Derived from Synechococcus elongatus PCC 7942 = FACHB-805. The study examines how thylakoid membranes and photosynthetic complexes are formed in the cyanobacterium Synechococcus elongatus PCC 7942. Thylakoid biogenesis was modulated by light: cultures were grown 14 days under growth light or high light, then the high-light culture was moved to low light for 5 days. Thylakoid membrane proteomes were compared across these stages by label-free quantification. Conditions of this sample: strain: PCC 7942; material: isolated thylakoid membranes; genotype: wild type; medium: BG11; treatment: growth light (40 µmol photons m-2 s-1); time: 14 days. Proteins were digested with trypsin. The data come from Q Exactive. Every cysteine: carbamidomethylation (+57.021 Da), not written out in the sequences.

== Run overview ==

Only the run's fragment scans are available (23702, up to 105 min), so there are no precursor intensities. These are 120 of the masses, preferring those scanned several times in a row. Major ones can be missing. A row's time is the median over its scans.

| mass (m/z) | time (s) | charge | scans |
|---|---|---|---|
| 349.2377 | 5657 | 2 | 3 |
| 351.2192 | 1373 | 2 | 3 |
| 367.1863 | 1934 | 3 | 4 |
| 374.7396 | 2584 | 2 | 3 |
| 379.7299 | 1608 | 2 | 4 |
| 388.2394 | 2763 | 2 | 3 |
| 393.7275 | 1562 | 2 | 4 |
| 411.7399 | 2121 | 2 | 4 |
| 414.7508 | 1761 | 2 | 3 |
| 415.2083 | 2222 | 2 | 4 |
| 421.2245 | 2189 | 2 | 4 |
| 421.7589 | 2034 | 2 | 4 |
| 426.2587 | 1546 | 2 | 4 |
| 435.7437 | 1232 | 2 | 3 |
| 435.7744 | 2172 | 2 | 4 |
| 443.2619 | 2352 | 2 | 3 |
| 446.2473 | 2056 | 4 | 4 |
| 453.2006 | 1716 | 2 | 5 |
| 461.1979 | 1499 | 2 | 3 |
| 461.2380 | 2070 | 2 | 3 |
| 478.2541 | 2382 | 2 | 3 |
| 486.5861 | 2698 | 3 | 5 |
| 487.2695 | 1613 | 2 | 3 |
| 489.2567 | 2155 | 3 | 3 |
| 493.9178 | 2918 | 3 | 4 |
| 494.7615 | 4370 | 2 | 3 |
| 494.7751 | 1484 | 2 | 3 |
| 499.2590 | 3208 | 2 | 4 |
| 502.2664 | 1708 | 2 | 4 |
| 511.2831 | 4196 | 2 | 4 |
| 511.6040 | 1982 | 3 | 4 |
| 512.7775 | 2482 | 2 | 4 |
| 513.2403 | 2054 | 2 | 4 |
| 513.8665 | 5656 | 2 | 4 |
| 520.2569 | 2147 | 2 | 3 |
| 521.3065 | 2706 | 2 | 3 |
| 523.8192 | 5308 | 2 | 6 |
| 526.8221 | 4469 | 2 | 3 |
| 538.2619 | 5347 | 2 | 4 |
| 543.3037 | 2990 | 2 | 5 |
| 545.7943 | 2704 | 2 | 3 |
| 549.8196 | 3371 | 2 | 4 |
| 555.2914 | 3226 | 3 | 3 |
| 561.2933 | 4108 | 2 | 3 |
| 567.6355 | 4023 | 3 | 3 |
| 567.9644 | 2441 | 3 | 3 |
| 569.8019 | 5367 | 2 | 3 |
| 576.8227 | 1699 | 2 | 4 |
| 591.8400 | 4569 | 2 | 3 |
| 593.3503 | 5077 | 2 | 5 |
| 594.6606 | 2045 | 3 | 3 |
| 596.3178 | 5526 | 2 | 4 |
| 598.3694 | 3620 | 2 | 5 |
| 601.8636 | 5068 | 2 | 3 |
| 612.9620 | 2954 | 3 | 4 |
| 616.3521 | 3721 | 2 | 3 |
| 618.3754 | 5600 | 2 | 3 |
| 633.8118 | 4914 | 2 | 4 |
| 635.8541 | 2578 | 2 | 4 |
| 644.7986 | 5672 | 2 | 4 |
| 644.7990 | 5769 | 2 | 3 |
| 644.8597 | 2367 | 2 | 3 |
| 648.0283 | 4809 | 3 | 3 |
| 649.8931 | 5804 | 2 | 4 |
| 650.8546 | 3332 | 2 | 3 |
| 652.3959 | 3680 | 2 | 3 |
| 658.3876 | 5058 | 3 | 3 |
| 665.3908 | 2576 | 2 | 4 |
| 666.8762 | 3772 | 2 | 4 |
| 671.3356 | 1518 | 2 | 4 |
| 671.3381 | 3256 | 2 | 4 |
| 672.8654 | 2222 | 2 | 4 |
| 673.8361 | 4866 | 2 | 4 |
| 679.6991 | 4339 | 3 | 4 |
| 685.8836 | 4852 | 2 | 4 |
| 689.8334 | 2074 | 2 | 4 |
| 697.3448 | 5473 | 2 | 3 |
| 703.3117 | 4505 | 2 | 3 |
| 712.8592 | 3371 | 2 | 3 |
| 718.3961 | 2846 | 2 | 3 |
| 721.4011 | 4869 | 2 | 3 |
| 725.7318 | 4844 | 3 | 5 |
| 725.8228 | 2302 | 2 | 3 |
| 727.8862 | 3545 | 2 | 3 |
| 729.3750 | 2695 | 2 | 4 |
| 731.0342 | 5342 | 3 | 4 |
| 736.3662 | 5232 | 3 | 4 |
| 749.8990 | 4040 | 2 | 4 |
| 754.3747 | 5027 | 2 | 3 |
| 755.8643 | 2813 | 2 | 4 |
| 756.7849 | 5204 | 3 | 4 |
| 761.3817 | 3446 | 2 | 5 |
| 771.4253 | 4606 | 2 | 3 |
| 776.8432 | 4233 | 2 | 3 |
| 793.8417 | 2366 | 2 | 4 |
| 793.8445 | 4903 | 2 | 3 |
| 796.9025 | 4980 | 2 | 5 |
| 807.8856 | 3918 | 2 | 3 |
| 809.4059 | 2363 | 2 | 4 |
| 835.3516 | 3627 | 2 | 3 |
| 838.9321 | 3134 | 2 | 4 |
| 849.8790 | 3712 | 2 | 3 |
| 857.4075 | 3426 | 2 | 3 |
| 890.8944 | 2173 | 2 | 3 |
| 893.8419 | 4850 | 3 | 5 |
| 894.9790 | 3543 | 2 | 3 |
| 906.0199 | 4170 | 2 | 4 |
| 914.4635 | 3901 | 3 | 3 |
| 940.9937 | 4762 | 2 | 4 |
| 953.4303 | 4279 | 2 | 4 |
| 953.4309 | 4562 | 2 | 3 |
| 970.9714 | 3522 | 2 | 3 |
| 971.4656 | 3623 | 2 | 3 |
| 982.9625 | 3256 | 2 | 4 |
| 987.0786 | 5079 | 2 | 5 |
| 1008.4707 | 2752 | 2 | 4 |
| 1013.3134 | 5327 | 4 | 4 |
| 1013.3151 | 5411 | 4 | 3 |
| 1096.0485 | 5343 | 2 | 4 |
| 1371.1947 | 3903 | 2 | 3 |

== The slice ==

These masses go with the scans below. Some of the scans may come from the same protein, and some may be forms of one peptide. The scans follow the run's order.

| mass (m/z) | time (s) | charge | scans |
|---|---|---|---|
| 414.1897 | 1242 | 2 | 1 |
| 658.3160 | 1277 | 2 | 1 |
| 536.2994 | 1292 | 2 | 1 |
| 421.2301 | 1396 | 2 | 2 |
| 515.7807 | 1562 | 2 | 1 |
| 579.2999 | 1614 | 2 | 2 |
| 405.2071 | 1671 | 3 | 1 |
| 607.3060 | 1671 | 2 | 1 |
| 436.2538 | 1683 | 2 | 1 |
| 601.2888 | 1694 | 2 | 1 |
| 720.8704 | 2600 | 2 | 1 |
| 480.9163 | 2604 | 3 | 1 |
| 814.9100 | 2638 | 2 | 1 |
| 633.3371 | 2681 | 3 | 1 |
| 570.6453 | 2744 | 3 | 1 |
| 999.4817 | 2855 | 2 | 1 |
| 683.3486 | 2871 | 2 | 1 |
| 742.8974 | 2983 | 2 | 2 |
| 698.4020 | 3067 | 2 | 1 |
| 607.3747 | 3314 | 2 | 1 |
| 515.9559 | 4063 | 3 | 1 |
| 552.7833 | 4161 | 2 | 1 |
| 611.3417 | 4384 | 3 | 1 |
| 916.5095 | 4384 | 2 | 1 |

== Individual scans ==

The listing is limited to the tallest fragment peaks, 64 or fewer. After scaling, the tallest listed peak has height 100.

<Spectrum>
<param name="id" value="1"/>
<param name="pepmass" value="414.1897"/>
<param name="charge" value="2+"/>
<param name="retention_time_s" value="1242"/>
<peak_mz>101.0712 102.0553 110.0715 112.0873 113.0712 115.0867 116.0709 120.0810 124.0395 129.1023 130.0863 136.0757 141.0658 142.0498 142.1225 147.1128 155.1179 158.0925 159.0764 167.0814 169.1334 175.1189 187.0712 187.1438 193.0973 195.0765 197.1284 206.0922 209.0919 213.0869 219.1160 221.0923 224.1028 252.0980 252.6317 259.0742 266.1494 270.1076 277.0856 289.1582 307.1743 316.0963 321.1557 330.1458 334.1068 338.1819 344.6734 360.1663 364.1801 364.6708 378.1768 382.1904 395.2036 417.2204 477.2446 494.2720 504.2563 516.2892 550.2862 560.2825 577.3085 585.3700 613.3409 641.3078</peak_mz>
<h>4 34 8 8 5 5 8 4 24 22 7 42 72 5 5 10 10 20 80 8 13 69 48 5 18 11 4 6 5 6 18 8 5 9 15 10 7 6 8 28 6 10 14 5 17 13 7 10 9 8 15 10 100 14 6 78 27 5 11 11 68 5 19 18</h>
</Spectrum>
Peak identities: 175.1189 = y1 +R; 338.1819 = y2 +Y; 395.2036 = y3 +G; 494.2720 = y4 +V; 641.3078 = y5 +M(ox); 321.1557 = y5^2; 187.0712 = b2 +GE; 334.1068 = b3 +M(ox); 158.0925 = y1-17; 378.1768 = y3-17; 477.2446 = y4-17; 577.3085 = y5-64; 289.1582 = y5-64^2; 270.1076 = b3-64; 316.0963 = b3-18; 159.0764 = a2; 382.1904 = parent-64^2; 193.0973 = internal GY-28; 221.0923 = internal GY; 259.0742 = internal EM(ox)-18; 277.0856 = internal EM(ox); 102.0553 = immonium E; 112.0873 = immonium R-17; 136.0757 = immonium Y
Top hit: GEM(ox)VGYR
Confidence in the match: very high, 99%

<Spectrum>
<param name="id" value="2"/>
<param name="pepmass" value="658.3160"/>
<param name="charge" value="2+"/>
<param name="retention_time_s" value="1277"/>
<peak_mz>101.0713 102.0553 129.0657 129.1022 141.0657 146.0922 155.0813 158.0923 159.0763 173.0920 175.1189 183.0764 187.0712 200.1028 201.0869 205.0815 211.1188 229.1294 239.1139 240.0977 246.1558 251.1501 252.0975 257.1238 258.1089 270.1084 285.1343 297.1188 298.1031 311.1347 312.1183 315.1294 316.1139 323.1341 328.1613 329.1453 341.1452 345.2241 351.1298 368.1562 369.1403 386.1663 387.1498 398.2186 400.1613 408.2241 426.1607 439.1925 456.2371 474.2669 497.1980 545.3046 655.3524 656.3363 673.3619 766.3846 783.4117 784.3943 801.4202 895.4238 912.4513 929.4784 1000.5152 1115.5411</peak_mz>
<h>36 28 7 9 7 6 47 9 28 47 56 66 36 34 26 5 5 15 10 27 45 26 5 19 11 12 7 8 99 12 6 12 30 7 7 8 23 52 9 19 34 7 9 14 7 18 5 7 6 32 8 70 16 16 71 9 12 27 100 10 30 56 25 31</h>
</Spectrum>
Peak identities: 175.1189 = y1 +R; 246.1558 = y2 +A; 345.2241 = y3 +V; 474.2669 = y4 +E; 545.3046 = y5 +A; 673.3619 = y6 +Q; 801.4202 = y7 +Q; 929.4784 = y8 +Q; 1000.5152 = y9 +A; 1115.5411 = y10 +D; 201.0869 = b2 +EA; 316.1139 = b3 +D; 387.1498 = b4 +A; 158.0923 = y1-17; 229.1294 = y2-17; 655.3524 = y6-18; 656.3363 = y6-17; 783.4117 = y7-18; 784.3943 = y7-17; 912.4513 = y8-17; 456.2371 = y8-18^2; 183.0764 = b2-18; 298.1031 = b3-18; 369.1403 = b4-18; 497.1980 = b5-18; 102.0553 = a1; 173.0920 = a2; 159.0763 = internal AD-28; 187.0712 = internal AD; 200.1028 = internal AQ; 257.1238 = internal QQ; 258.1089 = internal ADA; 311.1347 = internal QAE-18; 315.1294 = internal DAQ; 328.1613 = internal AQQ; 329.1453 = internal QAE; 386.1663 = internal ADAQ; 101.0713 = immonium Q
Top hit: EADAQQQAEVAR
Confidence in the match: very high, 99%

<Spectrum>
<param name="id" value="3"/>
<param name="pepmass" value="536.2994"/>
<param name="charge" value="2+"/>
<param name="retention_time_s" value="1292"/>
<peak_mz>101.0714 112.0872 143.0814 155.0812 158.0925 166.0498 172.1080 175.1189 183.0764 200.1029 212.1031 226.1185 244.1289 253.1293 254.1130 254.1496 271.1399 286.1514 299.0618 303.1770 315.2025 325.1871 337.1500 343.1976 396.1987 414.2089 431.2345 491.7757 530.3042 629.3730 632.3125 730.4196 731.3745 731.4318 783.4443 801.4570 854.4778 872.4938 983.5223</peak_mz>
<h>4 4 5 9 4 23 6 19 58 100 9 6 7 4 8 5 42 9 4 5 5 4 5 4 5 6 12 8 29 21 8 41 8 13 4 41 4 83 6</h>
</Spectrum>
Peak identities: 175.1189 = y1 +R; 303.1770 = y2 +Q; 431.2345 = y3 +Q; 530.3042 = y4 +V; 629.3730 = y5 +V; 730.4196 = y6 +T; 801.4570 = y7 +A; 872.4938 = y8 +A; 200.1029 = b2 +AQ; 271.1399 = b3 +A; 158.0925 = y1-17; 286.1514 = y2-17; 414.2089 = y3-17; 783.4443 = y7-18; 854.4778 = y8-18; 983.5223 = y9-17; 491.7757 = y9-18^2; 183.0764 = b2-17; 253.1293 = b3-18; 254.1130 = b3-17; 172.1080 = a2; 143.0814 = internal AA; 226.1185 = internal AAT-18; 244.1289 = internal AAT; 343.1976 = internal AATV; 101.0714 = immonium Q; 112.0872 = immonium R-17
Top hit: AQAATVVQQR
Confidence in the match: very high, 99%

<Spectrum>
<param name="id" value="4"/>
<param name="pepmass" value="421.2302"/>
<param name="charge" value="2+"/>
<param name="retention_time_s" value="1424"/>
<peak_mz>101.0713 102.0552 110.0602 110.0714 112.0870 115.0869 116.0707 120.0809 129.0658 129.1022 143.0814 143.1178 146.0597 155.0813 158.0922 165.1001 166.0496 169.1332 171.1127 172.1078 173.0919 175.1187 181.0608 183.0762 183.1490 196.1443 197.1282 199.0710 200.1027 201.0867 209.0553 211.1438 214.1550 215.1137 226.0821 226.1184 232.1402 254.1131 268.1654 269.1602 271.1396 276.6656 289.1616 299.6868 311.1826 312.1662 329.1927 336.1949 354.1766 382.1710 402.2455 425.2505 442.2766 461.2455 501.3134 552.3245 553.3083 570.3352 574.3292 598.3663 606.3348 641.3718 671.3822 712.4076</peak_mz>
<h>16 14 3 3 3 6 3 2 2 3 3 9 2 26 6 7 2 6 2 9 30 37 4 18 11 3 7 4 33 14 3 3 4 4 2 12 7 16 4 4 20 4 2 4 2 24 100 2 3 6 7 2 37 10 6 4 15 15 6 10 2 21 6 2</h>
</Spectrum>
Peak identities: 175.1187 = y1 +R; 232.1402 = y2 +G; 329.1927 = y3 +P; 442.2766 = y4 +I; 570.3352 = y5 +Q; 641.3718 = y6 +A; 712.4076 = y7 +A; 201.0867 = b2 +EA; 158.0922 = y1-17; 215.1137 = y2-17; 311.1826 = y3-18; 312.1662 = y3-17; 425.2505 = y4-17; 553.3083 = y5-17; 183.0762 = b2-18; 254.1131 = b3-18; 382.1710 = b4-18; 102.0552 = a1; 173.0919 = a2; 115.0869 = internal AA-28; 143.0814 = internal AA; 155.0813 = internal PG; 172.1078 = internal AQ-28; 183.1490 = internal IP-28; 200.1027 = internal AQ; 211.1438 = internal IP; 268.1654 = internal IPG; 271.1396 = internal AAQ; 101.0713 = immonium Q; 112.0870 = immonium R-17
Top hit: EAAQIPGR
Confidence in the match: very high, 99%

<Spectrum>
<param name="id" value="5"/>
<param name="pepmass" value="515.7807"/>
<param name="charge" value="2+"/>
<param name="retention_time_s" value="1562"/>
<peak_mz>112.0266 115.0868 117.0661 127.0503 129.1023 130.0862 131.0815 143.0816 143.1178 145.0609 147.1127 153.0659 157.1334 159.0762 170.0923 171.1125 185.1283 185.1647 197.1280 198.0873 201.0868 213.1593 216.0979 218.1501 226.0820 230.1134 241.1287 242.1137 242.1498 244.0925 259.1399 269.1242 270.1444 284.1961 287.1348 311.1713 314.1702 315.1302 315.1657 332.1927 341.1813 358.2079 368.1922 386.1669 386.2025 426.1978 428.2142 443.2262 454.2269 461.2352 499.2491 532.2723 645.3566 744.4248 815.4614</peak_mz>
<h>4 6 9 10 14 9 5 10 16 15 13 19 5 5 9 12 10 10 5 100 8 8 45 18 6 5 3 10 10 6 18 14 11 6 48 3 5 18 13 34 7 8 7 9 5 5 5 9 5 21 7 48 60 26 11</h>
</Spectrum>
Peak identities: 147.1127 = y1 +K; 218.1501 = y2 +A; 332.1927 = y3 +N; 461.2352 = y4 +E; 532.2723 = y5 +A; 645.3566 = y6 +L; 744.4248 = y7 +V; 815.4614 = y8 +A; 145.0609 = b2 +GS; 216.0979 = b3 +A; 287.1348 = b4 +A; 386.2025 = b5 +V; 129.1023 = y1-18; 130.0862 = y1-17; 315.1657 = y3-17; 443.2262 = y4-18; 127.0503 = b2-18; 198.0873 = b3-18; 269.1242 = b4-18; 368.1922 = b5-18; 117.0661 = a2; 259.1399 = a4; 358.2079 = a5; 115.0868 = internal AA-28; 131.0815 = internal SA-28; 143.0816 = internal AA; 143.1178 = internal AV-28; 157.1334 = internal LA-28; 159.0762 = internal SA; 171.1125 = internal AV; 185.1283 = internal LA; 185.1647 = internal VL-28; 201.0868 = internal AE; 213.1593 = internal VL; 226.0820 = internal EN-18; 230.1134 = internal SAA; 242.1498 = internal AAV; 244.0925 = internal EN; 284.1961 = internal AVL; 314.1702 = internal LAE; 315.1302 = internal AEN; 386.1669 = internal AENA; 428.2142 = internal LAEN
Top hit: GSAAVLAENAK
Confidence in the match: very high, 99%

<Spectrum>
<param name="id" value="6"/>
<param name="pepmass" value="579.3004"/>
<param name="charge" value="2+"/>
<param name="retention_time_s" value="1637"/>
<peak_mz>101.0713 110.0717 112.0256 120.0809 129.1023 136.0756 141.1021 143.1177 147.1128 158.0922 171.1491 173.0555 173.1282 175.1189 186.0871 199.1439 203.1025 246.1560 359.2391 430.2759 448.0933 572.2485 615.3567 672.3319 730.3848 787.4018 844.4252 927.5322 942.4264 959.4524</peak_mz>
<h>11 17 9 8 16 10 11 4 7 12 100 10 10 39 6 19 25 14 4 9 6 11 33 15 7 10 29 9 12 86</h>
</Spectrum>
Peak identities: 175.1189 = y1 +R; 246.1560 = y2 +A; 359.2391 = y3 +L; 430.2759 = y4 +A; 615.3567 = y6 +GQ; 730.3848 = y7 +D; 787.4018 = y8 +G; 844.4252 = y9 +G; 959.4524 = y10 +D; 199.1439 = b2 +VV; 158.0922 = y1-17; 942.4264 = y10-17; 171.1491 = a2; 173.0555 = internal DG; 186.0871 = internal GQ; 101.0713 = immonium Q
Top hit: VVDGGDGQALAR
Confidence in the match: very high, 99%

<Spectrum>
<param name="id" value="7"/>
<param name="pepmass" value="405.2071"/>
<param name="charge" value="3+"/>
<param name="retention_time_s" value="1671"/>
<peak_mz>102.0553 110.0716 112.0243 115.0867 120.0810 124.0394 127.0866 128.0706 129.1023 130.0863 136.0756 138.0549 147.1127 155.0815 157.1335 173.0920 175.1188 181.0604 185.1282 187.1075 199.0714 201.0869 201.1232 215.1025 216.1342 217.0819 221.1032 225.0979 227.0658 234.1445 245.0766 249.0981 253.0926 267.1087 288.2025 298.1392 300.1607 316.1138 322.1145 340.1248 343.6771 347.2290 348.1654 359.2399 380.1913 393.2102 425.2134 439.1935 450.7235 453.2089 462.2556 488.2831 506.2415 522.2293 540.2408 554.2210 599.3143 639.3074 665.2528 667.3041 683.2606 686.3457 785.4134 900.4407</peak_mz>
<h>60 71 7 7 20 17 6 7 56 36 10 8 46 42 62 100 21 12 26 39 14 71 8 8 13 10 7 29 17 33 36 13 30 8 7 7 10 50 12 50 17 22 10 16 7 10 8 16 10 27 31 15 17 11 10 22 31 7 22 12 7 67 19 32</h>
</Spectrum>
Peak identities: 147.1127 = y1 +K; 234.1445 = y2 +S; 347.2290 = y3 +L; 462.2556 = y4 +D; 599.3143 = y5 +H; 300.1607 = y5^2; 686.3457 = y6 +S; 343.6771 = y6^2; 785.4134 = y7 +V; 393.2102 = y7^2; 900.4407 = y8 +D; 450.7235 = y8^2; 185.1282 = b2 +IA; 129.1023 = y1-18; 130.0863 = y1-17; 216.1342 = y2-18; 506.2415 = y9-18^2; 157.1335 = a2; 316.1138 = internal AED; 322.1145 = internal SHD-18; 340.1248 = internal SHD; 439.1935 = internal DVSH; 453.2089 = internal SHDL; 102.0553 = immonium E; 110.0716 = immonium H
Top hit: IAEDVSHDLSK
Confidence in the match: very high, 99%

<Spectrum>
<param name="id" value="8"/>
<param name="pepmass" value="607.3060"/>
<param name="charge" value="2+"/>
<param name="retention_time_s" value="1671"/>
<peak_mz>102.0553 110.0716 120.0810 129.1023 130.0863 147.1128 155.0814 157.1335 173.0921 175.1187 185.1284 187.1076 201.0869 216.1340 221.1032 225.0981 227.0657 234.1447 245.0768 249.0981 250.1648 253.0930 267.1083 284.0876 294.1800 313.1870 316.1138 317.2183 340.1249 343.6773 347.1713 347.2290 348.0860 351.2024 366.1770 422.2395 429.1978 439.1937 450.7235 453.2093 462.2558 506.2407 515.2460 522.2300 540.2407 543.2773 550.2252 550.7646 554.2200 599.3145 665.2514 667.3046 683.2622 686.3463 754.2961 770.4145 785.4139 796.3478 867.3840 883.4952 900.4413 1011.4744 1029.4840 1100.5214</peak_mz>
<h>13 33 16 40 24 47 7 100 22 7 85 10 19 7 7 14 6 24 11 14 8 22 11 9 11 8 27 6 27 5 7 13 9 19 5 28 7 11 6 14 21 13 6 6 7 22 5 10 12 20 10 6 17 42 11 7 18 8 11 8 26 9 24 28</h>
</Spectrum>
The same neutral mass as scan 7, in a different charge state and at about the same time. Recurring here: that scan's y3, y4, y5, y6, y6^2, y7, y8 and y8^2.
Peak identities: 147.1128 = y1 +K; 234.1447 = y2 +S; 347.2290 = y3 +L; 462.2558 = y4 +D; 599.3145 = y5 +H; 686.3463 = y6 +S; 343.6773 = y6^2; 785.4139 = y7 +V; 900.4413 = y8 +D; 450.7235 = y8^2; 1029.4840 = y9 +E; 515.2460 = y9^2; 1100.5214 = y10 +A; 550.7646 = y10^2; 185.1284 = b2 +IA; 429.1978 = b4 +ED; 867.3840 = b8; 129.1023 = y1-18; 130.0863 = y1-17; 216.1340 = y2-18; 1011.4744 = y9-18; 506.2407 = y9-18^2; 157.1335 = a2; 173.0921 = internal AE-28; 187.1076 = internal VS; 201.0869 = internal AE; 225.0981 = internal SH; 227.0657 = internal ED-18; 245.0768 = internal ED; 253.0930 = internal HD; 316.1138 = internal AED; 340.1249 = internal SHD; 366.1770 = internal HDL; 439.1937 = internal DVSH; 453.2093 = internal SHDL; 102.0553 = immonium E; 110.0716 = immonium H
Top hit: IAEDVSHDLSK
Confidence in the match: very high, 99%

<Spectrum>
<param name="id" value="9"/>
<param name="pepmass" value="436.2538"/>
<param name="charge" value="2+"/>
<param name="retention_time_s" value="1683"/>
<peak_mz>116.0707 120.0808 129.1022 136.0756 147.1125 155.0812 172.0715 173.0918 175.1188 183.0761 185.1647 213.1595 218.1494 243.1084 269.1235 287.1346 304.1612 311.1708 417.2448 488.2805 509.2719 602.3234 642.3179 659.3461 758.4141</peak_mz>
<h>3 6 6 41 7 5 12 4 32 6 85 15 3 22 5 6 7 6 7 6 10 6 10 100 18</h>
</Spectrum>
Peak identities: 175.1188 = y1 +R; 304.1612 = y2 +E; 417.2448 = y3 +I; 488.2805 = y4 +A; 602.3234 = y5 +N; 659.3461 = y6 +G; 758.4141 = y7 +V; 213.1595 = b2 +LV; 287.1346 = y2-17; 642.3179 = y6-17; 185.1647 = a2; 172.0715 = internal GN; 243.1084 = internal GNA
Top hit: LVGNAIER
Confidence in the match: very high, 99%

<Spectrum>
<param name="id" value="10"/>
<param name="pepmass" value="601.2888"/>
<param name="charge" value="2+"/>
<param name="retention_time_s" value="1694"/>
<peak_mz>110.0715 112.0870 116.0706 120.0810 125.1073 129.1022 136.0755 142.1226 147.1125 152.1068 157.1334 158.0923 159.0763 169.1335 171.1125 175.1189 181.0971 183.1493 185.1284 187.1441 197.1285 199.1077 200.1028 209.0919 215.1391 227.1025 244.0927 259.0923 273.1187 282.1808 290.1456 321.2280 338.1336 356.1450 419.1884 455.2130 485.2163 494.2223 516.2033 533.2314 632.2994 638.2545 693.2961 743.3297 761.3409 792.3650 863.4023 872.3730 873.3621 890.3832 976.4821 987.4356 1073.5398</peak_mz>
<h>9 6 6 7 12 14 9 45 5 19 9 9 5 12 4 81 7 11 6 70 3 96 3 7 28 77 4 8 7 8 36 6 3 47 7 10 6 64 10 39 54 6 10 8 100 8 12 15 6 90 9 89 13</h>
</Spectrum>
Peak identities: 175.1189 = y1 +R; 290.1456 = y2 +D; 419.1884 = y3 +E; 533.2314 = y4 +N; 632.2994 = y5 +V; 761.3409 = y6 +E; 890.3832 = y7 +E; 987.4356 = y8 +P; 494.2223 = y8^2; 215.1391 = b2 +LT; 158.0923 = y1-17; 273.1187 = y2-17; 516.2033 = y4-17; 743.3297 = y6-18; 872.3730 = y7-18; 873.3621 = y7-17; 485.2163 = y8-18^2; 197.1285 = b2-18; 187.1441 = a2; 171.1125 = internal TP-28; 181.0971 = internal TP-18; 199.1077 = internal TP; 209.0919 = internal PE-18; 227.1025 = internal PE; 244.0927 = internal NE; 259.0923 = internal EE; 338.1336 = internal PEE-18; 356.1450 = internal PEE; 455.2130 = internal PEEV; 112.0870 = immonium R-17
Top hit: LTPEEVNEDR
Confidence in the match: very high, 99%

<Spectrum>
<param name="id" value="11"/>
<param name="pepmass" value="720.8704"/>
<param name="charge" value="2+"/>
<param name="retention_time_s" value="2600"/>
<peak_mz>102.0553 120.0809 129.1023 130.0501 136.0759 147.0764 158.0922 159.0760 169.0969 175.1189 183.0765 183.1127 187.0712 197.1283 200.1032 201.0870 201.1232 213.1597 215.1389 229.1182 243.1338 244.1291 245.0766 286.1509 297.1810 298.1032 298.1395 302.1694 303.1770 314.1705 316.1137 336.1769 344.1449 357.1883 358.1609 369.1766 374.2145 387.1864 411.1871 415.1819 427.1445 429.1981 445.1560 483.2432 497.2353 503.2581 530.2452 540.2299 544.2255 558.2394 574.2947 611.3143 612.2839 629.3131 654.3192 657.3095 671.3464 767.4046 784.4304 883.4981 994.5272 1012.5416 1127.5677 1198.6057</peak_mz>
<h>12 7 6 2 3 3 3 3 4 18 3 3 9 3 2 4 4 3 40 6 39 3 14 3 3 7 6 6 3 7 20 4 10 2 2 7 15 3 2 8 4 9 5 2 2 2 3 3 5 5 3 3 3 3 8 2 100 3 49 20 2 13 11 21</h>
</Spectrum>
Peak identities: 175.1189 = y1 +R; 303.1770 = y2 +Q; 374.2145 = y3 +A; 503.2581 = y4 +E; 574.2947 = y5 +A; 671.3464 = y6 +P; 336.1769 = y6^2; 784.4304 = y7 +L; 883.4981 = y8 +V; 1012.5416 = y9 +E; 1127.5677 = y10 +D; 1198.6057 = y11 +A; 243.1338 = b2 +LE; 314.1705 = b3 +A; 429.1981 = b4 +D; 558.2394 = b5 +E; 657.3095 = b6 +V; 158.0922 = y1-17; 286.1509 = y2-17; 357.1883 = y3-17; 654.3192 = y6-17; 767.4046 = y7-17; 994.5272 = y9-18; 411.1871 = b4-18; 540.2299 = b5-18; 215.1389 = a2; 530.2452 = a5; 629.3131 = a6; 159.0760 = internal AD-28; 169.0969 = internal PA; 183.0765 = internal EA-18; 187.0712 = internal AD; 200.1032 = internal AQ; 201.0870 = internal EA; 201.1232 = internal EV-28; 213.1597 = internal VL; 229.1182 = internal EV; 245.0766 = internal DE; 298.1032 = internal EAD-18; 298.1395 = internal PAE; 316.1137 = internal EAD; 344.1449 = internal DEV; 369.1766 = internal PAEA; 415.1819 = internal ADEV; 445.1560 = internal EADE; 497.2353 = internal PAEAQ; 102.0553 = immonium E
Top hit: LEADEVLPAEAQR
Confidence in the match: very high, 99%

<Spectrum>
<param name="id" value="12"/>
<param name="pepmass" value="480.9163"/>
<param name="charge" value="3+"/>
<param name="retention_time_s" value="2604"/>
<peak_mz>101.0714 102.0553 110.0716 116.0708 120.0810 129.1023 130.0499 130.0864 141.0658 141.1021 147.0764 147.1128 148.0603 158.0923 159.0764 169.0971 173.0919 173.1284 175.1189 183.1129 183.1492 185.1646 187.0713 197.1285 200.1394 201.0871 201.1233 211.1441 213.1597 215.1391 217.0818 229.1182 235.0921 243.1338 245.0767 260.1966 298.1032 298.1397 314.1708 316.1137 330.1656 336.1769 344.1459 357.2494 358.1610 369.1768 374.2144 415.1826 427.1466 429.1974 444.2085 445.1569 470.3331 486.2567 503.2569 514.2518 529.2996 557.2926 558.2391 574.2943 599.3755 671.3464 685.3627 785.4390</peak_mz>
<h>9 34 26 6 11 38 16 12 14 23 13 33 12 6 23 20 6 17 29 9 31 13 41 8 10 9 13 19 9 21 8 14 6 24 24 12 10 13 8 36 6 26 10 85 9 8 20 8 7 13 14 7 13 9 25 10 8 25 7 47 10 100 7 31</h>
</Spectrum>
The same neutral mass as scan 11, in a different charge state and at about the same time. Recurring here: scan 11's b4, b5, y1, y3, y4, y5, y6 and y6^2.
Peak identities: 175.1189 = y1 +R; 374.2144 = y3 +AQ; 503.2569 = y4 +E; 574.2943 = y5 +A; 671.3464 = y6 +P; 336.1769 = y6^2; 243.1338 = b2 +LE; 314.1708 = b3 +A; 429.1974 = b4 +D; 558.2391 = b5 +E; 158.0923 = y1-17; 215.1391 = a2; 298.1032 = internal EAD-18; 298.1397 = internal PAE; 316.1137 = internal EAD; 344.1459 = internal DEV; 369.1768 = internal PAEA; 415.1826 = internal ADEV; 445.1569 = internal EADE; 101.0714 = immonium Q; 102.0553 = immonium E
Top hit: LEADEVLPAEAQR
Confidence in the match: very high, 99%

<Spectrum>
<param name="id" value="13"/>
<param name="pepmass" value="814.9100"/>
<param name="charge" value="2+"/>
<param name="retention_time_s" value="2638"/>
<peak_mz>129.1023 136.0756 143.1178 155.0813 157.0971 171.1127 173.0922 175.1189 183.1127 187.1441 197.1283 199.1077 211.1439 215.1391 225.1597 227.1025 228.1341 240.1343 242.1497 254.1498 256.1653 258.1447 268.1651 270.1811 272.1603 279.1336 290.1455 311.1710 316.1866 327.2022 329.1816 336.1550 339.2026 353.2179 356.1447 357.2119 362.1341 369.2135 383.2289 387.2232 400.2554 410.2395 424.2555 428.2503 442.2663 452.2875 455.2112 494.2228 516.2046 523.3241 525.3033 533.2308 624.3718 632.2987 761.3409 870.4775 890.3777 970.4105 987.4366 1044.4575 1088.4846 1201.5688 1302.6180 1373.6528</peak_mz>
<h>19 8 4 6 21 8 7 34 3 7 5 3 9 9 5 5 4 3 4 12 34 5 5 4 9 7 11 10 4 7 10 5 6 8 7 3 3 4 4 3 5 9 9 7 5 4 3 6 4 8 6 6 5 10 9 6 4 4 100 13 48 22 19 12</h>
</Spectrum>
Compared with scan 10, this peptide measures about 427.24 Da heavier. Shared peaks include that scan's y1, y2, y4, y5, y6, y7, y8 and y8^2.
Peak identities: 175.1189 = y1 +R; 290.1455 = y2 +D; 533.2308 = y4 +NE; 632.2987 = y5 +V; 761.3409 = y6 +E; 890.3777 = y7 +E; 987.4366 = y8 +P; 494.2228 = y8^2; 1088.4846 = y9 +T; 1201.5688 = y10 +L; 1302.6180 = y11 +T; 1373.6528 = y12 +A; 157.0971 = b2 +GV; 256.1653 = b3 +V; 327.2022 = b4 +A; 428.2503 = b5 +T; 516.2046 = y4-17; 970.4105 = y8-17; 410.2395 = b5-18; 523.3241 = b6-18; 624.3718 = b7-18; 129.1023 = a2; 400.2554 = a5; 143.1178 = internal VA-28; 155.0813 = internal AT-18; 171.1127 = internal VA; 173.0922 = internal AT; 187.1441 = internal TL-28; 197.1283 = internal TL-18; 199.1077 = internal TP; 215.1391 = internal TL; 227.1025 = internal PE; 254.1498 = internal VAT-18; 270.1811 = internal VVA; 272.1603 = internal VAT; 316.1866 = internal TLT; 356.1447 = internal PEE; 387.2232 = internal ATLT; 455.2112 = internal PEEV
Top hit: GVVATLTPEEVNEDR
Confidence in the match: very high, 99%

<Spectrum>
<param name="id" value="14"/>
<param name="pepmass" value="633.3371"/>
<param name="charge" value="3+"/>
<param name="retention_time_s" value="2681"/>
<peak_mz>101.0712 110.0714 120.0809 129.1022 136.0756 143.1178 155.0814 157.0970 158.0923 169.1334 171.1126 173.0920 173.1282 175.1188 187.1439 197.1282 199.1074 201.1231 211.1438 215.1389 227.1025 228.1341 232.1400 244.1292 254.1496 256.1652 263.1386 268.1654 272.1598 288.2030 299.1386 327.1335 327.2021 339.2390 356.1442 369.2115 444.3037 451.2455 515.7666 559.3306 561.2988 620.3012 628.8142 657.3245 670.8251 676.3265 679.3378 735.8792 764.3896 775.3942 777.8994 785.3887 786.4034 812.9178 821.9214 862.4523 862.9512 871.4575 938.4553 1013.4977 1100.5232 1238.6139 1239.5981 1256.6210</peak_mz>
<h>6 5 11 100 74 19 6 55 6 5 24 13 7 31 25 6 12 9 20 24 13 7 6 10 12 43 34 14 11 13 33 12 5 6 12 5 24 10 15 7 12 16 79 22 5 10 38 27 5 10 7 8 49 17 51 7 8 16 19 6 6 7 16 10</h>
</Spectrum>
Relative to scan 13, this peptide measures about 269.18 Da heavier. The peaks in common include scan 13's b2, b3, b4 and y1. Shifted by that mass, divided by the ion's charge: that scan's y2 to 559.3306 (y4 here), y8 to 1256.6210 (y10 here), y8^2 to 628.8142 (y10^2 here).
Peak identities: 175.1188 = y1 +R; 288.2030 = y2 +L; 444.3037 = y3 +R; 559.3306 = y4 +D; 451.2455 = y7^2 +VNE; 515.7666 = y8^2 +E; 1256.6210 = y10 +PE; 628.8142 = y10^2; 679.3378 = y11^2 +T; 735.8792 = y12^2 +L; 786.4034 = y13^2 +T; 821.9214 = y14^2 +A; 871.4575 = y15^2 +V; 157.0970 = b2 +GV; 256.1652 = b3 +V; 327.2021 = b4 +A; 862.4523 = b16^2; 158.0923 = y1-17; 785.3887 = y6-17; 1013.4977 = y8-17; 1238.6139 = y10-18; 1239.5981 = y10-17; 620.3012 = y10-17^2; 670.8251 = y11-17^2; 812.9178 = y14-18^2; 862.9512 = y15-17^2; 129.1022 = a2; 143.1178 = internal VA-28; 155.0814 = internal AT-18; 171.1126 = internal VA; 173.0920 = internal AT; 187.1439 = internal TL-28; 197.1282 = internal TL-18; 199.1074 = internal TP; 215.1389 = internal TL; 227.1025 = internal PE; 254.1496 = internal VAT-18; 272.1598 = internal VAT; 356.1442 = internal PEE
Top hit: GVVATLTPEEVNEDRLR
Confidence in the match: very high, 99%

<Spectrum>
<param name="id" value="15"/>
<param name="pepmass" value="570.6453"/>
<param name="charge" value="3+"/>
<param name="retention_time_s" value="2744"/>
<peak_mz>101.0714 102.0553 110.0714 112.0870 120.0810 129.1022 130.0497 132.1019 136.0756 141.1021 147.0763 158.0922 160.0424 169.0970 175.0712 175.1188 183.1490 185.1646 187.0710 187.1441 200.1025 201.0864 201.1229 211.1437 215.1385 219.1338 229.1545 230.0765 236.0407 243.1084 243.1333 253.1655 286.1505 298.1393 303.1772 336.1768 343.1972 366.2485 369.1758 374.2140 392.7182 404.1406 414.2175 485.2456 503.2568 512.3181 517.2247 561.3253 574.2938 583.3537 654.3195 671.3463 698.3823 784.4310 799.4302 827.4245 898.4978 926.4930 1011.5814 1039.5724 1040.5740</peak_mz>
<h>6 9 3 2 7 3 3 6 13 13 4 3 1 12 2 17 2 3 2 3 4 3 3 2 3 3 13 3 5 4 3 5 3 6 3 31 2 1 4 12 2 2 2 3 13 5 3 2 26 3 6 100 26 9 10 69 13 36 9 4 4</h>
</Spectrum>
Against scan 12, this peptide measures about 269.19 Da heavier. Recurring here: that scan's y1, y3, y4, y5, y6 and y6^2. Moved by the same mass: scan 12's b2 to 512.3181 (b4 here), b3 to 583.3537 (b5 here), b4 to 698.3823 (b6 here), b5 to 827.4245 (b7 here).
Peak identities: 175.1188 = y1 +R; 303.1772 = y2 +Q; 374.2140 = y3 +A; 503.2568 = y4 +E; 574.2938 = y5 +A; 671.3463 = y6 +P; 336.1768 = y6^2; 784.4310 = y7 +L; 392.7182 = y7^2; 512.3181 = b4; 583.3537 = b5 +A; 698.3823 = b6 +D; 827.4245 = b7 +E; 414.2175 = b7^2; 926.4930 = b8 +V; 1039.5724 = b9 +L; 158.0922 = y1-17; 286.1505 = y2-17; 485.2456 = y4-18; 654.3195 = y6-17; 253.1655 = b2-17; 366.2485 = b3-17; 799.4302 = a7; 898.4978 = a8; 1011.5814 = a9; 141.1021 = internal PA-28; 169.0970 = internal PA; 183.1490 = internal LP-28; 187.0710 = internal AD; 200.1025 = internal AQ; 201.0864 = internal EA; 211.1437 = internal LP; 215.1385 = internal LE-28; 243.1333 = internal LE; 298.1393 = internal PAE; 369.1758 = internal PAEA; 101.0714 = immonium Q; 102.0553 = immonium E; 112.0870 = immonium R-17; 1040.5740 = b9 13C
Top hit: LRLEADEVLPAEAQR
Confidence in the match: very high, 99%

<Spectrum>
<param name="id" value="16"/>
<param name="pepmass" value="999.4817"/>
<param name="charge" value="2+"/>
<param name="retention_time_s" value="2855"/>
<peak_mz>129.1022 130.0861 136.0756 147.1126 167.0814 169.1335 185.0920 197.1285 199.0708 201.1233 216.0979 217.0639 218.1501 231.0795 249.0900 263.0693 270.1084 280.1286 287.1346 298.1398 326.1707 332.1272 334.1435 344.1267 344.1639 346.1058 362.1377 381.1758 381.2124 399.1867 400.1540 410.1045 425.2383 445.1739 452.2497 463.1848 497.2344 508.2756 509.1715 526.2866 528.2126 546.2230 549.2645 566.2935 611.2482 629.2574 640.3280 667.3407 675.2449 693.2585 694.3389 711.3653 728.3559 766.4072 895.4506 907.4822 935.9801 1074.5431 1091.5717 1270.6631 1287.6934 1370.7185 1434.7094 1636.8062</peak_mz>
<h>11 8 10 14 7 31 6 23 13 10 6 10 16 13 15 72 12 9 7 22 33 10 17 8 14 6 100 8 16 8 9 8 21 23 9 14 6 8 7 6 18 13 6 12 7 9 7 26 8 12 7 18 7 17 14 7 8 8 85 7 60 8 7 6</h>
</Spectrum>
Peak identities: 147.1126 = y1 +K; 218.1501 = y2 +A; 381.2124 = y3 +Y; 452.2497 = y4 +A; 566.2935 = y5 +N; 667.3407 = y6 +T; 766.4072 = y7 +V; 895.4506 = y8 +E; 1091.5717 = y10 +PV; 1287.6934 = y12 +PV; 263.0693 = b2 +M(ox)D; 362.1377 = b3 +V; 463.1848 = b4 +T; 129.1022 = y1-18; 130.0861 = y1-17; 201.1233 = y2-17; 549.2645 = y5-17; 1074.5431 = y10-17; 1270.6631 = y12-17; 199.0708 = b2-64; 298.1398 = b3-64; 344.1267 = b3-18; 399.1867 = b4-64; 445.1739 = b4-18; 546.2230 = b5-18; 693.2585 = b6-18; 334.1435 = a3; 169.1335 = internal PV-28; 197.1285 = internal PV; 216.0979 = internal TN; 231.0795 = internal TM(ox)-18; 249.0900 = internal TM(ox); 287.1346 = internal TNA; 326.1707 = internal PVE; 344.1639 = internal M(ox)PV; 425.2383 = internal VPVE; 526.2866 = internal PVEVT; 640.3280 = internal PVEVTN; 136.0756 = immonium Y
Top hit: M(ox)DVTTM(ox)PVPVEVTNAYAK
Confidence in the match: very high, 99%

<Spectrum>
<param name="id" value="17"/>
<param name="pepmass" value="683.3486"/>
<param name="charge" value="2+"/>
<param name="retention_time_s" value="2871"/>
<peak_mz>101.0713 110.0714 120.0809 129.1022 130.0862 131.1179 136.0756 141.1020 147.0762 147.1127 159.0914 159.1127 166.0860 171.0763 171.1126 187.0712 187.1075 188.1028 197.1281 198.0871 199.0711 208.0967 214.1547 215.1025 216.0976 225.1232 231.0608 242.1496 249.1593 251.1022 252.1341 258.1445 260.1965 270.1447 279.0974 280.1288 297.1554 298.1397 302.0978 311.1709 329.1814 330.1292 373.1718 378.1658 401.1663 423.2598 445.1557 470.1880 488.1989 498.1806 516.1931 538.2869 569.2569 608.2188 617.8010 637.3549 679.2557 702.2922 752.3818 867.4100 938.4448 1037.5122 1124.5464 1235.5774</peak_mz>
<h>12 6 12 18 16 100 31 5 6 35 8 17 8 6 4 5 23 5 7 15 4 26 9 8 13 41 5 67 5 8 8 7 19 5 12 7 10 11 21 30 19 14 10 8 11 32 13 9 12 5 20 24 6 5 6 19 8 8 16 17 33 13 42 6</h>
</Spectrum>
Peak identities: 147.1127 = y1 +K; 260.1965 = y2 +L; 423.2598 = y3 +Y; 538.2869 = y4 +D; 637.3549 = y5 +V; 752.3818 = y6 +D; 867.4100 = y7 +D; 938.4448 = y8 +A; 1037.5122 = y9 +V; 1124.5464 = y10 +S; 242.1496 = b2 +IQ; 329.1814 = b3 +S; 129.1022 = y1-18; 130.0862 = y1-17; 1235.5774 = y11-17; 617.8010 = y11-18^2; 225.1232 = b2-17; 311.1709 = b3-18; 214.1547 = a2; 159.1127 = internal SV-28; 171.1126 = internal VA; 187.0712 = internal AD; 187.1075 = internal SV; 188.1028 = internal QS-28; 198.0871 = internal QS-18; 215.1025 = internal DV; 216.0976 = internal QS; 231.0608 = internal DD; 251.1022 = internal DY-28; 258.1445 = internal SVA; 279.0974 = internal DY; 302.0978 = internal ADD; 330.1292 = internal DDV; 373.1718 = internal SVAD; 378.1658 = internal VDY; 401.1663 = internal VADD; 445.1557 = internal DDVD; 101.0713 = immonium Q; 136.0756 = immonium Y
Top hit: IQSVADDVDYLK
Confidence in the match: very high, 99%

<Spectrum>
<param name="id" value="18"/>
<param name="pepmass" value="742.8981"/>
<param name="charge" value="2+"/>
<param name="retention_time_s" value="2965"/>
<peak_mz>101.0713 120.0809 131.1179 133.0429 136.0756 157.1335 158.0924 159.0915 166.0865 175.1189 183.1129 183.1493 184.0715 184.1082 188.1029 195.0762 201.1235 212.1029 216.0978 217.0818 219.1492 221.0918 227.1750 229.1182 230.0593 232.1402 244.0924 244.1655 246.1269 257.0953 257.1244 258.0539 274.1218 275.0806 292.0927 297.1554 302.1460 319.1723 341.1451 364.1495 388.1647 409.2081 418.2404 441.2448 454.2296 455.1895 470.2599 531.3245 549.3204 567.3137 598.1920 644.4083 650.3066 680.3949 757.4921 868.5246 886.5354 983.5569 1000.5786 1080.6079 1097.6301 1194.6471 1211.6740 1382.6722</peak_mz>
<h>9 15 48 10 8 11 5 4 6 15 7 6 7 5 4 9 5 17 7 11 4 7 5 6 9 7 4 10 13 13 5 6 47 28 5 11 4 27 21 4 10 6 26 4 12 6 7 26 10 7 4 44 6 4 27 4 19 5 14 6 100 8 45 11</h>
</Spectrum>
Peak identities: 175.1189 = y1 +R; 232.1402 = y2 +G; 319.1723 = y3 +S; 418.2404 = y4 +V; 531.3245 = y5 +I; 644.4083 = y6 +L; 757.4921 = y7 +I; 886.5354 = y8 +E; 1000.5786 = y9 +N; 1097.6301 = y10 +P; 549.3204 = y10^2; 1211.6740 = y11 +N; 274.1218 = b2 +IC; 388.1647 = b3 +N; 158.0924 = y1-17; 302.1460 = y3-17; 868.5246 = y8-18; 983.5569 = y9-17; 1080.6079 = y10-17; 1194.6471 = y11-17; 246.1269 = a2; 184.1082 = internal NP-28; 212.1029 = internal NP; 216.0978 = internal NE-28; 227.1750 = internal IL; 244.0924 = internal NE; 275.0806 = internal CN; 341.1451 = internal PNE; 454.2296 = internal PNEI; 455.1895 = internal NPNE; 470.2599 = internal NEIL; 567.3137 = internal PNEIL; 680.3949 = internal PNEILI; 133.0429 = immonium C(cam)
Top hit: ICNPNEILIVSGR
Confidence in the match: very high, 99%

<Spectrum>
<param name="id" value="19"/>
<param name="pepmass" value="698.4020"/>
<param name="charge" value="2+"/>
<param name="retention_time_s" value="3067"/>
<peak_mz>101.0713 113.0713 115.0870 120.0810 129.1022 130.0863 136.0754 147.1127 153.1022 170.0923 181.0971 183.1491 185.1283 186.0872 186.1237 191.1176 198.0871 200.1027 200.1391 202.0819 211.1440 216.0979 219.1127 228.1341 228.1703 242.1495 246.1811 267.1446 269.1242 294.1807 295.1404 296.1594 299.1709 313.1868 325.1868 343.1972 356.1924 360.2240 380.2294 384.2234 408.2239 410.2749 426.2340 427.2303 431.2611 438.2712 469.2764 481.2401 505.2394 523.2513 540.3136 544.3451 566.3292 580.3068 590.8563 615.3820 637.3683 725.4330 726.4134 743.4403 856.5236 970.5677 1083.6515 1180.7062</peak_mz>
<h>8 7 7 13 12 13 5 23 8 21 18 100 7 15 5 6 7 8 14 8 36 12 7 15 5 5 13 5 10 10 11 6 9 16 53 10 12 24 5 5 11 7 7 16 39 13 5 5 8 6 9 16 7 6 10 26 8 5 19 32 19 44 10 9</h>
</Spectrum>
Peak identities: 147.1127 = y1 +K; 246.1811 = y2 +V; 360.2240 = y3 +N; 431.2611 = y4 +A; 544.3451 = y5 +I; 615.3820 = y6 +A; 743.4403 = y7 +Q; 856.5236 = y8 +I; 970.5677 = y9 +N; 1083.6515 = y10 +I; 1180.7062 = y11 +P; 590.8563 = y11^2; 216.0979 = b3 +GGT; 426.2340 = b5 +PI; 129.1022 = y1-18; 130.0863 = y1-17; 228.1703 = y2-18; 343.1972 = y3-17; 726.4134 = y7-17; 198.0871 = b3-18; 295.1404 = b4-18; 408.2239 = b5-18; 523.2513 = b6-17; 299.1709 = internal IAN; 313.1868 = internal IQA; 325.1868 = internal PIN; 356.1924 = internal NIQ; 384.2234 = internal QAIA; 427.2303 = internal NIQA; 438.2712 = internal PINI; 469.2764 = internal INIQ; 566.3292 = internal PINIQ; 637.3683 = internal PINIQA; 101.0713 = immonium Q
Top hit: GGTPINIQAIANVK
Confidence in the match: very high, 99%

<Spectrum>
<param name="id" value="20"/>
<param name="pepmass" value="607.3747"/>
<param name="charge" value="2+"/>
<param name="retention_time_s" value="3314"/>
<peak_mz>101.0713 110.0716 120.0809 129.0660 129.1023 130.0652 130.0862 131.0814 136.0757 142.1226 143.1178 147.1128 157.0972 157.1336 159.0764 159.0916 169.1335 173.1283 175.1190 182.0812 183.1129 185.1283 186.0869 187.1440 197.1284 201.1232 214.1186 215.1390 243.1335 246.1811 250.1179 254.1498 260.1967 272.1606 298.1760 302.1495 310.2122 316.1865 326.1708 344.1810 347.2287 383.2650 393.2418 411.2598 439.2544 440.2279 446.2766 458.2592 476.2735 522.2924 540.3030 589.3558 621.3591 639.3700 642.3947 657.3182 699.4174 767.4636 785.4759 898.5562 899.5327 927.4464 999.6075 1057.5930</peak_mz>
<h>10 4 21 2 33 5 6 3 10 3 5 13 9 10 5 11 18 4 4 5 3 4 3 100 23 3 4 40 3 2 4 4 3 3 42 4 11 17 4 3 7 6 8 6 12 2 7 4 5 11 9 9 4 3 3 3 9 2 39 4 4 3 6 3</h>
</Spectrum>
Peak identities: 147.1128 = y1 +K; 246.1811 = y2 +V; 347.2287 = y3 +T; 476.2735 = y4 +E; 589.3558 = y5 +I; 785.4759 = y7 +PV; 393.2418 = y7^2; 898.5562 = y8 +I; 999.6075 = y9 +T; 215.1390 = b2 +TL; 316.1865 = b3 +T; 129.1023 = y1-18; 130.0862 = y1-17; 458.2592 = y4-18; 767.4636 = y7-18; 197.1284 = b2-18; 298.1760 = b3-18; 411.2598 = b4-18; 187.1440 = a2; 173.1283 = internal TV-28; 183.1129 = internal TV-18; 201.1232 = internal TV; 243.1335 = internal IE; 310.2122 = internal IPV; 326.1708 = internal IET-18; 344.1810 = internal IET; 439.2544 = internal PVIE; 540.3030 = internal PVIET; 639.3700 = internal PVIETV
Top hit: TLTIPVIETVK
Confidence in the match: very high, 99%

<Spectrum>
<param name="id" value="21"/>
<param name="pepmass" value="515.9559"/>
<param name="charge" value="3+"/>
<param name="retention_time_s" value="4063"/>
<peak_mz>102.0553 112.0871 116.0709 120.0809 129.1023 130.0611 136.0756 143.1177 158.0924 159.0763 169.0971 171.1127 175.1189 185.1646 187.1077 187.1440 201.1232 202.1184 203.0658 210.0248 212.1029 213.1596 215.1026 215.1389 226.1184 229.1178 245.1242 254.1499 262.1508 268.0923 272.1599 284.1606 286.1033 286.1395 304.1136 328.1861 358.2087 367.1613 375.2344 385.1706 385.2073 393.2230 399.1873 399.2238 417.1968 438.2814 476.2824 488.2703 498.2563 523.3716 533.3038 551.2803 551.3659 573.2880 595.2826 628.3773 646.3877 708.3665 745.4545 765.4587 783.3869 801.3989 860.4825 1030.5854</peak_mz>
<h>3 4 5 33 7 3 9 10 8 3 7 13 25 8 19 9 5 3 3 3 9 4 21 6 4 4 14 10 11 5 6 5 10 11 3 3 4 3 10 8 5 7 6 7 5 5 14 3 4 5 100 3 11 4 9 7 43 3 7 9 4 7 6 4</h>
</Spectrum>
Peak identities: 175.1189 = y1 +R; 262.1508 = y2 +S; 375.2344 = y3 +L; 476.2824 = y4 +T; 533.3038 = y5 +G; 646.3877 = y6 +I; 745.4545 = y7 +V; 860.4825 = y8 +D; 1030.5854 = y10 +GL; 215.1026 = b2 +VD; 573.2880 = b6; 801.3989 = b8 +LD; 158.0924 = y1-17; 245.1242 = y2-17; 358.2087 = y3-17; 628.3773 = y6-18; 385.1706 = b4-18; 498.2563 = b5-18; 783.3869 = b8-18; 187.1077 = a2; 143.1177 = internal LG-28; 159.0763 = internal GT; 171.1127 = internal LG; 185.1646 = internal VI-28; 187.1440 = internal TL-28; 201.1232 = internal LS; 203.0658 = internal DS; 213.1596 = internal VI; 215.1389 = internal TL; 229.1178 = internal LD; 254.1499 = internal TLG-18; 272.1599 = internal TLG; 286.1033 = internal DST-18; 286.1395 = internal GLD; 304.1136 = internal DST; 328.1861 = internal LDV; 385.2073 = internal GLDV; 399.2238 = internal LGLD; 417.1968 = internal DSTL; 112.0871 = immonium R-17
Top hit: VDSTLGLDVIGTLSR
Confidence in the match: very high, 99%

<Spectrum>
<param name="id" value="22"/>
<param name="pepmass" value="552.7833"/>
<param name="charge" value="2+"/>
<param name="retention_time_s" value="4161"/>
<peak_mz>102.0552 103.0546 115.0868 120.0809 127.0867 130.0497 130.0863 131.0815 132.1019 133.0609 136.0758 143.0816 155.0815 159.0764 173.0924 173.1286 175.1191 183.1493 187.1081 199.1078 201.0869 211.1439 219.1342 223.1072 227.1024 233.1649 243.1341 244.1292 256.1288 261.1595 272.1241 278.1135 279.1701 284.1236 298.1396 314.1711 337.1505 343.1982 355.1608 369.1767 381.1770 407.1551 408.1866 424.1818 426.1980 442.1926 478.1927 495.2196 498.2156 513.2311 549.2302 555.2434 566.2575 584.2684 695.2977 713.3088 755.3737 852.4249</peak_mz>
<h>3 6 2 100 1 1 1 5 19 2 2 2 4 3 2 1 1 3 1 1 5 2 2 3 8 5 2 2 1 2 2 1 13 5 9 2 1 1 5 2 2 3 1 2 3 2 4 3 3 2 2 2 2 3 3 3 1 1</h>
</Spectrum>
Peak identities: 132.1019 = y1 +L; 279.1701 = y2 +F; 159.0764 = b2 +SA; 442.1926 = b5 +GPE; 513.2311 = b6 +A; 584.2684 = b7 +A; 713.3088 = b8 +E; 261.1595 = y2-18; 424.1818 = b5-18; 495.2196 = b6-18; 566.2575 = b7-18; 695.2977 = b8-18; 131.0815 = a2; 115.0868 = internal AA-28; 127.0867 = internal GP-28; 143.0816 = internal AA; 155.0815 = internal GP; 173.0924 = internal EA-28; 199.1078 = internal PE-28; 201.0869 = internal EA; 227.1024 = internal PE; 243.1341 = internal EL; 272.1241 = internal EAA; 284.1236 = internal GPE; 298.1396 = internal PEA; 314.1711 = internal AEL; 355.1608 = internal AGPE; 369.1767 = internal PEAA; 498.2156 = internal PEAAE; 102.0552 = immonium E; 120.0809 = immonium F
Top hit: SAGPEAAELFL
Confidence in the match: very high, 99%

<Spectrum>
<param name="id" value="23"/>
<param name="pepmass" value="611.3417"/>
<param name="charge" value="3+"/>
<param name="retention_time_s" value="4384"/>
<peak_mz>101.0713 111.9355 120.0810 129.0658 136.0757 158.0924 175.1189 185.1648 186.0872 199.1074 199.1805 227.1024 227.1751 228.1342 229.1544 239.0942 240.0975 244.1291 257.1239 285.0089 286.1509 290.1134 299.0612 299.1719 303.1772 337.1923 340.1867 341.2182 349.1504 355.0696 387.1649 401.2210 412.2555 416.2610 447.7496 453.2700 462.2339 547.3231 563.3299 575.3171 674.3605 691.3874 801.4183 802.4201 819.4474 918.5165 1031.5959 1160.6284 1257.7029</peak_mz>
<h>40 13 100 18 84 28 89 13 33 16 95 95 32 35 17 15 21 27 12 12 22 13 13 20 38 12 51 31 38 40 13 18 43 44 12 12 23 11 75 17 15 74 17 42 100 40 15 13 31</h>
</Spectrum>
Peak identities: 175.1189 = y1 +R; 303.1772 = y2 +Q; 416.2610 = y3 +L; 563.3299 = y4 +F; 691.3874 = y5 +Q; 819.4474 = y6 +Q; 918.5165 = y7 +V; 1031.5959 = y8 +I; 1257.7029 = y10 +PE; 227.1751 = b2 +LI; 341.2182 = b3 +N; 412.2555 = b4 +A; 575.3171 = b5 +Y; 801.4183 = b7 +PE; 158.0924 = y1-17; 286.1509 = y2-17; 674.3605 = y5-17; 802.4201 = y6-17; 199.1805 = a2; 547.3231 = a5; 186.0872 = internal NA; 199.1074 = internal PE-28; 227.1024 = internal PE; 228.1342 = internal IN; 257.1239 = internal QQ; 299.1719 = internal INA; 340.1867 = internal PEI; 349.1504 = internal NAY; 462.2339 = internal INAY; 101.0713 = immonium Q; 120.0810 = immonium F; 136.0757 = immonium Y
Top hit: LINAYPEIVQQFLQR
Confidence in the match: very high, 99%

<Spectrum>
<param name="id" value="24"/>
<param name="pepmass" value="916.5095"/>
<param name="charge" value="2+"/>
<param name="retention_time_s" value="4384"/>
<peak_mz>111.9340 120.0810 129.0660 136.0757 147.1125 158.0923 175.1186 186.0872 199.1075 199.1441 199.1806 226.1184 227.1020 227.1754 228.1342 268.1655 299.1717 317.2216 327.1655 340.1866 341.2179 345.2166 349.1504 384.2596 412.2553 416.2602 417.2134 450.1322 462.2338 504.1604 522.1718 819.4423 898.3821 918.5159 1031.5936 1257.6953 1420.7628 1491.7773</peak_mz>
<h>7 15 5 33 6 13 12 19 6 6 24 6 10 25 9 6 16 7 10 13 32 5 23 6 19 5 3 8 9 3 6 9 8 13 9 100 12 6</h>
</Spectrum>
The same neutral mass as scan 23, in a different charge state and at about the same time. Shared peaks include scan 23's b3, b4, y1, y3, y6, y7, y8 and y10.
Peak identities: 175.1186 = y1 +R; 416.2602 = y3 +LQ; 819.4423 = y6 +QQF; 918.5159 = y7 +V; 1031.5936 = y8 +I; 1257.6953 = y10 +PE; 1420.7628 = y11 +Y; 1491.7773 = y12 +A; 227.1754 = b2 +LI; 341.2179 = b3 +N; 412.2553 = b4 +A; 158.0923 = y1-17; 199.1806 = a2; 384.2596 = a4; 186.0872 = internal NA; 199.1075 = internal PE-28; 227.1020 = internal PE; 228.1342 = internal IN; 299.1717 = internal INA; 340.1866 = internal PEI; 349.1504 = internal NAY; 462.2338 = internal INAY; 120.0810 = immonium F; 136.0757 = immonium Y
Top hit: LINAYPEIVQQFLQR
Confidence in the match: very high, 99%

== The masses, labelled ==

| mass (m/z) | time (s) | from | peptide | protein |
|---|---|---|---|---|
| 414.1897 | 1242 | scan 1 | GEM(ox)VGYR | Band 7 protein (Q54705) |
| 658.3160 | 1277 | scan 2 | EADAQQQAEVAR | Band 7 protein (Q54705) |
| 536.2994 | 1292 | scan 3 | AQAATVVQQR | Band 7 protein (Q54705) |
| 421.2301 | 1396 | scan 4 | EAAQIPGR | Band 7 protein (Q54705) |
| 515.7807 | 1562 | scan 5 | GSAAVLAENAK | Band 7 protein (Q54705) |
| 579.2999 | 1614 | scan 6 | VVDGGDGQALAR | Band 7 protein (Q54705) |
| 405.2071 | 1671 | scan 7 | IAEDVSHDLSK | Band 7 protein (Q54705) |
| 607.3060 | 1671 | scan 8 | IAEDVSHDLSK | Band 7 protein (Q54705) |
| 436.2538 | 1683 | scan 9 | LVGNAIER | Band 7 protein (Q54705) |
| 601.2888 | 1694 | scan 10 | LTPEEVNEDR | Band 7 protein (Q54705) |
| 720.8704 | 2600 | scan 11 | LEADEVLPAEAQR | Band 7 protein (Q54705) |
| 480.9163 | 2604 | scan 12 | LEADEVLPAEAQR | Band 7 protein (Q54705) |
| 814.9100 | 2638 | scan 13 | GVVATLTPEEVNEDR | Band 7 protein (Q54705) |
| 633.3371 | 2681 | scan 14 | GVVATLTPEEVNEDRLR | Band 7 protein (Q54705) |
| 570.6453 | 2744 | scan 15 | LRLEADEVLPAEAQR | Band 7 protein (Q54705) |
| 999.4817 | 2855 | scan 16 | M(ox)DVTTM(ox)PVPVEVTNAYAK | Band 7 protein (Q54705) |
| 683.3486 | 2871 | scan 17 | IQSVADDVDYLK | Band 7 protein (Q54705) |
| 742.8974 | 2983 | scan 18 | ICNPNEILIVSGR | Band 7 protein (Q54705) |
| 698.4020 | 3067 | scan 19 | GGTPINIQAIANVK | Band 7 protein (Q54705) |
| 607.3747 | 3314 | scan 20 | TLTIPVIETVK | Band 7 protein (Q54705) |
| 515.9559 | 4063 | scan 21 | VDSTLGLDVIGTLSR | Band 7 protein (Q54705) |
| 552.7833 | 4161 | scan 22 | SAGPEAAELFL | Band 7 protein (Q54705) |
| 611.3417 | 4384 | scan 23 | LINAYPEIVQQFLQR | Band 7 protein (Q54705) |
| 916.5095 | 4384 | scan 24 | LINAYPEIVQQFLQR | Band 7 protein (Q54705) |

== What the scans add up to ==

- Scans 1, 2, 3, 4, 5, 6, 7, 8, 9, 10, 11, 12, 13, 14, 15, 16, 17, 18, 19, 20, 21, 22, 23 and 24: 21 peptides of Band 7 protein (SEA0026, Q54705). These scans cover residues 55-67, 74-80, 87-97, 99-130, 137-144, 167-183, 188-198, 208-219, 248-269, 316-330, 339-349, 364-374, 384-391 and 399-440 of its 446 residues.